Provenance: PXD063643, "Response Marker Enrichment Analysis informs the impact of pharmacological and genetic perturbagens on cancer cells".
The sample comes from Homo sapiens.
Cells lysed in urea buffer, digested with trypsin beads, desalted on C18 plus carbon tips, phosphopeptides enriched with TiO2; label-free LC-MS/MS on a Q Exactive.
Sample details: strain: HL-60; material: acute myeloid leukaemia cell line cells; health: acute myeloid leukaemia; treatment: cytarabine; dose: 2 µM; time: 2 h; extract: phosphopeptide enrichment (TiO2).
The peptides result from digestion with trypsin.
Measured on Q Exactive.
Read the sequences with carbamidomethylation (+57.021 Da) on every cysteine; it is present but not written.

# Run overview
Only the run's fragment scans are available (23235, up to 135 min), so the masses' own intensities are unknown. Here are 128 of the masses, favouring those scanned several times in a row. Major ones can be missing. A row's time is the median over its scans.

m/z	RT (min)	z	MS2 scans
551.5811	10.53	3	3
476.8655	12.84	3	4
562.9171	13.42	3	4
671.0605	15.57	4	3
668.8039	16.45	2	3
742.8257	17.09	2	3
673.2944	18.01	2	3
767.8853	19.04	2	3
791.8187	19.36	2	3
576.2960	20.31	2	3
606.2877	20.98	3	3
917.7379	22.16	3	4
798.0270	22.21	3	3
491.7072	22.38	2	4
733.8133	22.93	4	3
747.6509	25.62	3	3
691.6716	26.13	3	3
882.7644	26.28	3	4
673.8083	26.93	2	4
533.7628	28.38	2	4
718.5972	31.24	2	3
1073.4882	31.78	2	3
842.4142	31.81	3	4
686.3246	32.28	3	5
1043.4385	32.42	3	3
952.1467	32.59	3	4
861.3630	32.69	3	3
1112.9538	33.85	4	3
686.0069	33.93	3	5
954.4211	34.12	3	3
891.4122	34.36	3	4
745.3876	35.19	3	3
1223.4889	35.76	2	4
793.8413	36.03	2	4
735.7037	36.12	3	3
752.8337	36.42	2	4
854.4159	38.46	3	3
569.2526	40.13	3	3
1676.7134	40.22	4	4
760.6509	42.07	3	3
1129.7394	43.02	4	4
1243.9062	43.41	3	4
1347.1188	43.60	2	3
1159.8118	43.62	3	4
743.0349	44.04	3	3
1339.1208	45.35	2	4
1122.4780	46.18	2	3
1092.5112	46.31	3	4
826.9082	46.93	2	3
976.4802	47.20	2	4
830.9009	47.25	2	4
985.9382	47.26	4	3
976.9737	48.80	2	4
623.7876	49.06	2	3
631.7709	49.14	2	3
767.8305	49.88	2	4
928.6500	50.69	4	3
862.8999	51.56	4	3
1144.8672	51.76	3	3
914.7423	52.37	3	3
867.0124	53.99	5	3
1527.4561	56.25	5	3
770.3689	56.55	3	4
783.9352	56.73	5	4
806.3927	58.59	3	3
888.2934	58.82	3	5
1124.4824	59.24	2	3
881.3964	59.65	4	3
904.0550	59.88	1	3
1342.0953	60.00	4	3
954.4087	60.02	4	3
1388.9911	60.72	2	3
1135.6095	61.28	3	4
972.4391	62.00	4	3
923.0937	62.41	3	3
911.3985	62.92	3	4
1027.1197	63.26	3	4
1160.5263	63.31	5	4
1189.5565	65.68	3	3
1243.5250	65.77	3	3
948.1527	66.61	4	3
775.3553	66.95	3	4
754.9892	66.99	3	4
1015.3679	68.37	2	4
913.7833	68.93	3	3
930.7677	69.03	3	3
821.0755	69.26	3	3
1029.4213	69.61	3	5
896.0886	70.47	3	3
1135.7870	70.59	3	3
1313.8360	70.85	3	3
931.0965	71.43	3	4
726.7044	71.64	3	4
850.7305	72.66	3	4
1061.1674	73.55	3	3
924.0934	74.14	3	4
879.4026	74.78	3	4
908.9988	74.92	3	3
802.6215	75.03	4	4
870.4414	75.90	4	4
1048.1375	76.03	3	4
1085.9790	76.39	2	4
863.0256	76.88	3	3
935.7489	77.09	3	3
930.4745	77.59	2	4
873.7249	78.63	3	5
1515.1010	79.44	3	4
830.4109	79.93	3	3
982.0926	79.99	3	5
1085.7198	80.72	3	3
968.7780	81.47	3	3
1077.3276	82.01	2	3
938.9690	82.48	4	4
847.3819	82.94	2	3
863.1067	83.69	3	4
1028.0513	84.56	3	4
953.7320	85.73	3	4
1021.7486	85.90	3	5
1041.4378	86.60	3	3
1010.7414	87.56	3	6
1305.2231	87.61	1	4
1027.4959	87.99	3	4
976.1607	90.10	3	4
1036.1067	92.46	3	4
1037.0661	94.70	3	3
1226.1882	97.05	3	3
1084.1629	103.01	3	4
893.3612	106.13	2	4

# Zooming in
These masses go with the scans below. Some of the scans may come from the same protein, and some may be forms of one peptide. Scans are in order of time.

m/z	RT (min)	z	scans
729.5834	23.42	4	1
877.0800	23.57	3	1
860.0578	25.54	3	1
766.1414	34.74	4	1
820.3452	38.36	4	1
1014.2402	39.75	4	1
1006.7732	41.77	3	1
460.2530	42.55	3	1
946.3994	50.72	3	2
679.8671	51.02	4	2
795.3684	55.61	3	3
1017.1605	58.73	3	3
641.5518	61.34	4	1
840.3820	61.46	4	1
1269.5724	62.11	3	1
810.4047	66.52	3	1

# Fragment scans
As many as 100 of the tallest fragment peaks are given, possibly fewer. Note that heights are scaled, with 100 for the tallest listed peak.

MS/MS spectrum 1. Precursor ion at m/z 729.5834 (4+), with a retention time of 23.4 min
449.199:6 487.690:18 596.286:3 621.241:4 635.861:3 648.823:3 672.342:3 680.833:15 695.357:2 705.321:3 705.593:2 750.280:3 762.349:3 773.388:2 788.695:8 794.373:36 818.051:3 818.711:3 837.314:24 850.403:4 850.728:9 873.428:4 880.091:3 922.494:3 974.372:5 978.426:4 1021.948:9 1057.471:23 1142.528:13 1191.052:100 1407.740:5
Peak identities: 449.199: y3 +CNR; 621.241: y5 +GD; 750.280: y6 +E; 837.314: y7 +S; 974.372: y8 +H; 487.690: y8(2+); 978.426: y18(2+); 1021.948: y19(2+) +S; 1057.471: y20(2+) +A; 705.321: y20(3+); 1142.528: y22(2+) +GL; 1191.052: y23(2+) +P; 794.373: y23(3+); 818.051: y24(3+) +A; 850.403: y25(3+) +P; 873.428: b9; 922.494: b20-98(2+)
Proposed peptide: AKS[Phospho]PAPGLASGDRPPSVSSVHSEGDCNR
Chance of being right: 90%
Runners-up: none in contention

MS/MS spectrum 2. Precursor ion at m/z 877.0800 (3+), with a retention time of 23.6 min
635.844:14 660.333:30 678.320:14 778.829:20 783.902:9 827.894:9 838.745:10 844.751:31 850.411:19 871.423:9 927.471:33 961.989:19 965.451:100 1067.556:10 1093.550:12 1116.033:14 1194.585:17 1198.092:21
Peak identities: 965.451: y9; 1093.550: y10 +K; 1194.585: y11 +T; 927.471: y18(2+); 1116.033: y21(2+) +PLS[Phospho]; 961.989: y19-98(2+); 678.320: b7-98; 783.902: b16-98(2+)
Proposed peptide: HSSSPLS[Phospho]PGGPTHLTKPTTTSSSER
Chance of being right: 80%
Runners-up: HSSS[Phospho]PLSPGGPTHLTKPTTTSSSER, 5%; another sequence or form, 15%
Same sequence; the site is what is uncertain.

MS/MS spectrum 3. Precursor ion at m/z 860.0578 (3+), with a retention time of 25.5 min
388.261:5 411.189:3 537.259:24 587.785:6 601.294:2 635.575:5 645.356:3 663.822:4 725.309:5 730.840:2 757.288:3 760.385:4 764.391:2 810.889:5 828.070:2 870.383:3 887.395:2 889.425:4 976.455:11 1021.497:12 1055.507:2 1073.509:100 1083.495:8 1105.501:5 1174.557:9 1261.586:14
Peak identities: 645.356: y6; 760.385: y7 +D; 889.425: y8 +E; 976.455: y9 +S; 1073.509: y10 +P; 537.259: y10(2+); 1174.557: y11 +T; 587.785: y11(2+); 1261.586: y12 +S; 764.391: b8; 1055.507: y10-18; 1021.497: b11-98; 411.189: PPTD internal
Proposed peptide: APKPPTDGSTS[Phospho]PTSTPSEDQEALGK
Chance of being right: 55%
Runners-up: APKPPTDGS[Phospho]TSPTSTPSEDQEALGK, 20%; APKPPTDGST[Phospho]SPTSTPSEDQEALGK, 10%; another sequence or form, 15%
Same sequence; the site is what is uncertain.

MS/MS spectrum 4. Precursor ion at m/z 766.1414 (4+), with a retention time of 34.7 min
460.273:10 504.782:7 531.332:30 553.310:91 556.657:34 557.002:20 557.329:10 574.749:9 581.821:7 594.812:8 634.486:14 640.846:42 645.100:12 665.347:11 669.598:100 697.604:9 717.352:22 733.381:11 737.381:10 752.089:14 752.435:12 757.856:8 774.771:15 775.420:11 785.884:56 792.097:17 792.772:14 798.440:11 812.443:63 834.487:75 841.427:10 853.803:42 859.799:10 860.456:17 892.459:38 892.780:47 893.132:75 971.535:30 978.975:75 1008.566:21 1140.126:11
Peak identities: 531.332: y5; 812.443: y8 +SGH; 1008.566: y10 +PV; 504.782: y10(2+); 553.310: y11(2+) +P; 834.487: y16(2+); 556.657: y16(3+); 892.459: y26(3+); 978.975: b19(2+)
Proposed peptide: SGLEPASS[Phospho]PSKGSEPRPLVPPVSGHATIAR
Chance of being right: 30%
Runners-up: S[Phospho]GLEPASSPSKGSEPRPLVPPVSGHATIAR, 10%; SGLEPASSPS[Phospho]KGSEPRPLVPPVSGHATIAR, 10%; SGLEPAS[Phospho]SPSKGSEPRPLVPPVSGHATIAR, 5%; another sequence or form, 45%
Same sequence; the site is what is uncertain.

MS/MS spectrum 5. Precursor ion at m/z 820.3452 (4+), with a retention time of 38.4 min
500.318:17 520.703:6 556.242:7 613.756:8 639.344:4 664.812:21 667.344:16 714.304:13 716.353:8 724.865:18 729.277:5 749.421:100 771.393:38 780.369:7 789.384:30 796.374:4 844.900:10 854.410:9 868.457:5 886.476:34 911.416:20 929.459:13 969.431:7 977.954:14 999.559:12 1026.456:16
Peak identities: 749.421: y7; 886.476: y8 +H; 999.559: y9 +L; 667.344: y12(2+) +GNY; 724.865: y13(2+) +D; 789.384: y14(2+) +E; 911.416: y16(2+) +DE; 1026.456: y18(2+) +DD; 500.318: b5; 729.277: b13(2+); 868.457: y8-18; 716.353: y13-17(2+); 780.369: y14-18(2+); 844.900: y15-18(2+); 771.393: b8-98
Proposed peptide: KKSGVS[Phospho]SDNEDDDDEEDGNYLHPSLFASK
Chance of being right: 40%
Runners-up: KKSGVSS[Phospho]DNEDDDDEEDGNYLHPSLFASK, 40%; KKS[Phospho]GVSSDNEDDDDEEDGNYLHPSLFASK, 10%
Same sequence; the site is what is uncertain.

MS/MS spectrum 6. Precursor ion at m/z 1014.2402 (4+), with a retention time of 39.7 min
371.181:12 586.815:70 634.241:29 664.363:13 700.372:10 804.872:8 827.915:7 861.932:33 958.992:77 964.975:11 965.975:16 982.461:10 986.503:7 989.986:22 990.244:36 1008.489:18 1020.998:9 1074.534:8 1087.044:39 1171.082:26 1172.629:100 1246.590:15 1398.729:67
Peak identities: 664.363: y5; 1172.629: y10; 586.815: y10(2+); 1398.729: y12 +PE; 1171.082: y22(2+); 861.932: y16-98(2+); 958.992: y18-98(2+); 1246.590: y24-17(2+)
Proposed peptide: LEQPEEDKYSKPTAPAPSAPPS[Phospho]PSAPEPPKADLFEQK
Chance of being right: 45%
Runners-up: LEQPEEDKYSKPTAPAPSAPPSPS[Phospho]APEPPKADLFEQK, 10%; another sequence or form, 45%
Same sequence; the site is what is uncertain.

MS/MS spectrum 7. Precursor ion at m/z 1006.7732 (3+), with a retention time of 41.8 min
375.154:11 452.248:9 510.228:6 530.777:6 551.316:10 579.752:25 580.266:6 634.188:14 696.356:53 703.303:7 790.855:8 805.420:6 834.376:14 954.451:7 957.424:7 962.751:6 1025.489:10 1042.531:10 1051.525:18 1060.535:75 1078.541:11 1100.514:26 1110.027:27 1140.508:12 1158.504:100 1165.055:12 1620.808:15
Peak identities: 696.356: y5; 1158.504: y9; 579.752: y9(2+); 375.154: b4; 703.303: b7 +AQE; 1060.535: y9-98; 1140.508: y9-18; 530.777: y9-98(2+); 790.855: y13-98(2+); 834.376: y14-98(2+); 1025.489: y18-98(2+); 452.248: PASPV internal; 551.316: PASPVV internal
Proposed peptide: TSADAQEPASPVVSPQQS[Phospho]PPTS[Phospho]PHTWR
Chance of being right: 55%
Runners-up: TSADAQEPASPVVS[Phospho]PQQSPPTS[Phospho]PHTWR, 20%; TSADAQEPASPVVSPQQS[Phospho]PPT[Phospho]SPHTWR, 5%; another sequence or form, 20%
Same sequence; the site is what is uncertain.

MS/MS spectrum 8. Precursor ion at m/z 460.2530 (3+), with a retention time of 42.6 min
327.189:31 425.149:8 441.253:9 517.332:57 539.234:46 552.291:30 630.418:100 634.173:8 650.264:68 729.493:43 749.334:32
Peak identities: 517.332: y5; 630.418: y6 +L; 729.493: y7 +V; 425.149: b3 +RTS[Phospho]; 650.264: b5 +PQ; 749.334: b6 +V; 552.291: b5-98
Proposed peptide: RTS[Phospho]PQVLGSILK
Chance of being right: 75%
Runners-up: RT[Phospho]SPQVLGSILK, 10%
Same sequence; the site is what is uncertain.

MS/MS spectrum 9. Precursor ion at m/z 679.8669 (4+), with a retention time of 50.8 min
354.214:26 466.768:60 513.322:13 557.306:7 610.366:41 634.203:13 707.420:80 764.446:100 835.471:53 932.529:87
Peak identities: 610.366: y5; 707.420: y6 +P; 354.214: y6(2+); 764.446: y7 +G; 835.471: y8 +A; 932.529: y9 +P; 466.768: y9(2+); 557.306: b10(2+)
Proposed peptide: SKS[Phospho]PPKVPIVIQDDSLPAGPPPQIR
Chance of being right: 70%
Runners-up: S[Phospho]KSPPKVPIVIQDDSLPAGPPPQIR, 20%
Same sequence; the site is what is uncertain.

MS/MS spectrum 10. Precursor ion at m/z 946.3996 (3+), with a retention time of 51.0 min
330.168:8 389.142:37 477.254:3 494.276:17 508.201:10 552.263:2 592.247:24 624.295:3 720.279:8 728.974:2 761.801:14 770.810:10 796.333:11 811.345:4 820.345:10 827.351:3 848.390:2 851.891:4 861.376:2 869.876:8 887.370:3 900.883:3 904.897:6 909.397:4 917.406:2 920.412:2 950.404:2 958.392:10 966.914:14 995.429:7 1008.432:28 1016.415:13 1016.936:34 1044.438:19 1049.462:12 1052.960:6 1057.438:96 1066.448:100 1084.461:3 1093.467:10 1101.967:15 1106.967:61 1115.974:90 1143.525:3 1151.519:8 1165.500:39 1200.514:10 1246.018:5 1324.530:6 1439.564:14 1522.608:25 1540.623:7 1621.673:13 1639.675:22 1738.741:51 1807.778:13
Peak identities: 508.201: y4; 592.247: b5; 1143.525: b10; 827.351: b14(2+); 900.883: b15(2+) +F; 958.392: b16(2+) +D; 1066.448: b18(2+) +DT; 1115.974: b19(2+) +V; 1165.500: b20(2+) +V; 330.168: y3-18; 494.276: b5-98; 851.891: b15-98(2+); 909.397: b16-98(2+); 966.914: b17-98(2+); 1057.438: b18-18(2+); 1106.967: b19-18(2+)
Proposed peptide: AKS[Phospho]PQPPVEEEDEHFDDTVVCLDT
Chance of being right: 90%
Runners-up: none in contention

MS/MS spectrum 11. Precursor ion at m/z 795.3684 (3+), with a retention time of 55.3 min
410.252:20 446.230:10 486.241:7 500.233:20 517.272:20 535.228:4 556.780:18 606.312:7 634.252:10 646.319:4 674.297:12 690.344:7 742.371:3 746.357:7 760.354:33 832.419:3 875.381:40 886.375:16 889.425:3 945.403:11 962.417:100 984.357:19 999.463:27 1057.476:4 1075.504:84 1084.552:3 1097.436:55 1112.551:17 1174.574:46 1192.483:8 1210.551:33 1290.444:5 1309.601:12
Peak identities: 446.230: y4; 517.272: y5 +A; 646.319: y6 +E; 760.354: y7 +N; 875.381: y8 +D; 962.417: y9 +S; 1075.504: y10 +L; 1174.574: y11 +V; 984.357: b8; 1097.436: b9 +I; 1210.551: b10 +I; 1309.601: b11 +V; 945.403: y9-17; 1057.476: y10-18; 410.252: b4-98; 674.297: b6-98; 886.375: b8-98; 999.463: b9-98; 500.233: b9-98(2+); 1112.551: b10-98; 556.780: b10-98(2+); 606.312: b11-98(2+); 746.357: b13-18(2+)
Proposed peptide: GRLT[Phospho]PS[Phospho]PDIIVLSDNEASSPR
Chance of being right: 99%
Runners-up: none in contention

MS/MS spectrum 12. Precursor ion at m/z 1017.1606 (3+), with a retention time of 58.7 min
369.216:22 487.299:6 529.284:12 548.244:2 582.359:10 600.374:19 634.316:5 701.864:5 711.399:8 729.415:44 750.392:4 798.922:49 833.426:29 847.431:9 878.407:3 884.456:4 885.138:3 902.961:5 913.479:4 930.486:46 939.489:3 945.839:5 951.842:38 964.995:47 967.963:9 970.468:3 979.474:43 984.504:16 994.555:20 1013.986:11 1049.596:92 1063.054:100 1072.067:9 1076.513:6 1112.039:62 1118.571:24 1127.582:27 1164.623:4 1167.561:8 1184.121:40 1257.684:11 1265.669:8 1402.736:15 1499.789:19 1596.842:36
Peak identities: 1049.596: y9; 1164.623: y10 +D; 1265.669: y11 +T; 1402.736: y12 +H; 701.864: y12(2+); 1499.789: y13 +P; 750.392: y13(2+); 1596.842: y14 +P; 798.922: y14(2+); 979.474: y17(2+) +PPS[Phospho]; 600.374: b6; 729.415: b7 +E; 833.426: y15-98(2+); 930.486: y17-98(2+); 970.468: y17-18(2+); 1013.986: y18-98(2+); 1112.039: y20-98(2+); 582.359: b6-18; 711.399: b7-18; 994.555: b10-98; 984.504: p-98(3+); 548.244: PPHTD internal
Proposed peptide: SLTGKLEPVS[Phospho]PPS[Phospho]PPHTDPELELVPPR
Chance of being right: 90%
Runners-up: none in contention

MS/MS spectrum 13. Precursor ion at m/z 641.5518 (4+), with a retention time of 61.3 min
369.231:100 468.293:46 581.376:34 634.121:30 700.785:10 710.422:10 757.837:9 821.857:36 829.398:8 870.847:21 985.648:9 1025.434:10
Peak identities: 369.231: y3 +PPR; 468.293: y4 +V; 581.376: y5 +L; 710.422: y6 +E; 870.847: b15(2+); 821.857: b15-98(2+)
Proposed peptide: LEPVS[Phospho]PPS[Phospho]PPHTDPELELVPPR
Chance of being right: 40%
Runners-up: LEPVS[Phospho]PPSPPHT[Phospho]DPELELVPPR, 10%; LEPVSPPS[Phospho]PPHT[Phospho]DPELELVPPR, 10%; another sequence or form, 40%
Same sequence; the site is what is uncertain.

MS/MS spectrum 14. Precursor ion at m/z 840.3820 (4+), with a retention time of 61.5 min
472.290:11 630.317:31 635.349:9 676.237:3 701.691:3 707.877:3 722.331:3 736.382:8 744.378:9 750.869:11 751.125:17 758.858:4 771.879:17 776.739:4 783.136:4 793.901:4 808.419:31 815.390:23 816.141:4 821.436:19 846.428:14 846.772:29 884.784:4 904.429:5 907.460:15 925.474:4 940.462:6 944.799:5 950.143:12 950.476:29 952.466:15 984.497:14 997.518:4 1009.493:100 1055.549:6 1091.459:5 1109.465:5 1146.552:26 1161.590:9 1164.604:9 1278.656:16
Peak identities: 472.290: y4; 635.349: y5 +Y; 821.436: y6 +W; 952.466: y7 +M; 1009.493: y8 +G; 1146.552: y9 +H; 630.317: y10(2+) +L; 771.879: y13(2+) +PAD; 815.390: y14(2+) +S; 808.419: y21(3+); 846.428: y22(3+) +N; 1091.459: b10-98
Proposed peptide: S[Phospho]GSTES[Phospho]LNPRPQTTISPADLHGMWYPTVR
Chance of being right: 5%
Runners-up: SGS[Phospho]TES[Phospho]LNPRPQTTISPADLHGMWYPTVR, 5%; S[Phospho]GS[Phospho]TESLNPRPQTTISPADLHGMWYPTVR, 5%; S[Phospho]GSTESLNPRPQTTIS[Phospho]PADLHGMWYPTVR, 5%; another sequence or form, 80%
Same sequence; the site is what is uncertain.

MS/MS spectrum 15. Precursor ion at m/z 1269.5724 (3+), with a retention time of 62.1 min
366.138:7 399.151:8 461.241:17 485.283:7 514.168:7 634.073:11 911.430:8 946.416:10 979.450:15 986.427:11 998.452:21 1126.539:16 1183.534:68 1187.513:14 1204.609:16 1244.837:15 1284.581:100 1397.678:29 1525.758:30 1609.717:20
Peak identities: 461.241: y5; 911.430: y9; 998.452: y10 +S; 1183.534: y12 +GQ; 1284.581: y13 +T; 1397.678: y14 +L
Proposed peptide: STST[Phospho]PNVHM[Oxidation]VSTTAPMDSNLIQLTGQSFSTDAAGSR as its M+1 isotope
Chance of being right: 15%
Runners-up: STSTPNVHM[Oxidation]VS[Phospho]TTAPMDSNLIQLTGQSFSTDAAGSR as its M+1 isotope, 5%; S[Phospho]TSTPNVHM[Oxidation]VSTTAPMDSNLIQLTGQSFSTDAAGSR as its M+1 isotope, 5%; STS[Phospho]TPNVHM[Oxidation]VSTTAPMDSNLIQLTGQSFSTDAAGSR as its M+1 isotope, 5%; another sequence or form, 70%
Same sequence; the site is what is uncertain.

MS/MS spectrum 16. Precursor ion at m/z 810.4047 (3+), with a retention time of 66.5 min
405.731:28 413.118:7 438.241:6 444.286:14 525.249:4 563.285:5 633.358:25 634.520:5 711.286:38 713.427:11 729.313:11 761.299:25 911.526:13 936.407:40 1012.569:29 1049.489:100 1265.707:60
Peak identities: 1265.707: y12; 633.358: y12(2+); 936.407: b8; 1049.489: b9 +I
Proposed peptide: QLDEVLAS[Phospho]IDALT[Phospho]EVVAAVKGK
Chance of being right: 60%
Runners-up: another sequence or form, 40%

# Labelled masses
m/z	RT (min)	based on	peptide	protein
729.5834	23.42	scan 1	AKS[Phospho]PAPGLASGDRPPSVSSVHSEGDCNR	NCOR2
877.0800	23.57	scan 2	HSSSPLS[Phospho]PGGPTHLTKPTTTSSSER (site uncertain)	NCOR2
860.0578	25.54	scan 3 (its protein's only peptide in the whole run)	APKPPTDGSTS[Phospho]PTSTPSEDQEALGK (site uncertain)	KDM2B (rests on one peptide)
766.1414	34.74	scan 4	SGLEPASS[Phospho]PSKGSEPRPLVPPVSGHATIAR (only a guess)	NCOR2, if the peptide is right
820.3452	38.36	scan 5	KKSGVS[Phospho]SDNEDDDDEEDGNYLHPSLFASK (site uncertain)	SFSWAP
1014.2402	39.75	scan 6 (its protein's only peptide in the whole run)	LEQPEEDKYSKPTAPAPSAPPS[Phospho]PSAPEPPKADLFEQK (only a guess)	MLLT6, if the peptide is right (rests on one peptide)
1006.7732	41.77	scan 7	TSADAQEPASPVVSPQQS[Phospho]PPTS[Phospho]PHTWR (uncertain)	REPS1, if the peptide is right
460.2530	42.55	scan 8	RTS[Phospho]PQVLGSILK (site uncertain)	NUFIP2
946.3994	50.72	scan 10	AKS[Phospho]PQPPVEEEDEHFDDTVVCLDT	HNRNPU
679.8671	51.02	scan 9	SKS[Phospho]PPKVPIVIQDDSLPAGPPPQIR (site uncertain)	SZRD1
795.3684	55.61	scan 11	GRLT[Phospho]PS[Phospho]PDIIVLSDNEASSPR	GATAD2B
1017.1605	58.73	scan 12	SLTGKLEPVS[Phospho]PPS[Phospho]PPHTDPELELVPPR	NCOR2
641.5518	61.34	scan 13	LEPVS[Phospho]PPS[Phospho]PPHTDPELELVPPR (only a guess)	NCOR2, if the peptide is right
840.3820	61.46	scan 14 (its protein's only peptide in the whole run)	S[Phospho]GSTES[Phospho]LNPRPQTTISPADLHGMWYPTVR (only a guess)	COG3, if the peptide is right (rests on one peptide)
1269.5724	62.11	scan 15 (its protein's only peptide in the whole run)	STST[Phospho]PNVHM[Oxidation]VSTTAPMDSNLIQLTGQSFSTDAAGSR as its M+1 isotope (only a guess)	ARAF, if the peptide is right (rests on one peptide)
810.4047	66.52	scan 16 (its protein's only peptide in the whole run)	QLDEVLAS[Phospho]IDALT[Phospho]EVVAAVKGK (uncertain)	HAO2, if the peptide is right (rests on one peptide)

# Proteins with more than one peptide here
- Scans 1, 2 and 12: 3 peptides of Nuclear receptor corepressor 2 (NCOR2, Q9Y618). These scans cover residues 140-166, 1772-1796 and 2411-2438 of its 2514 residues. Scans 4 and 13 may belong here too.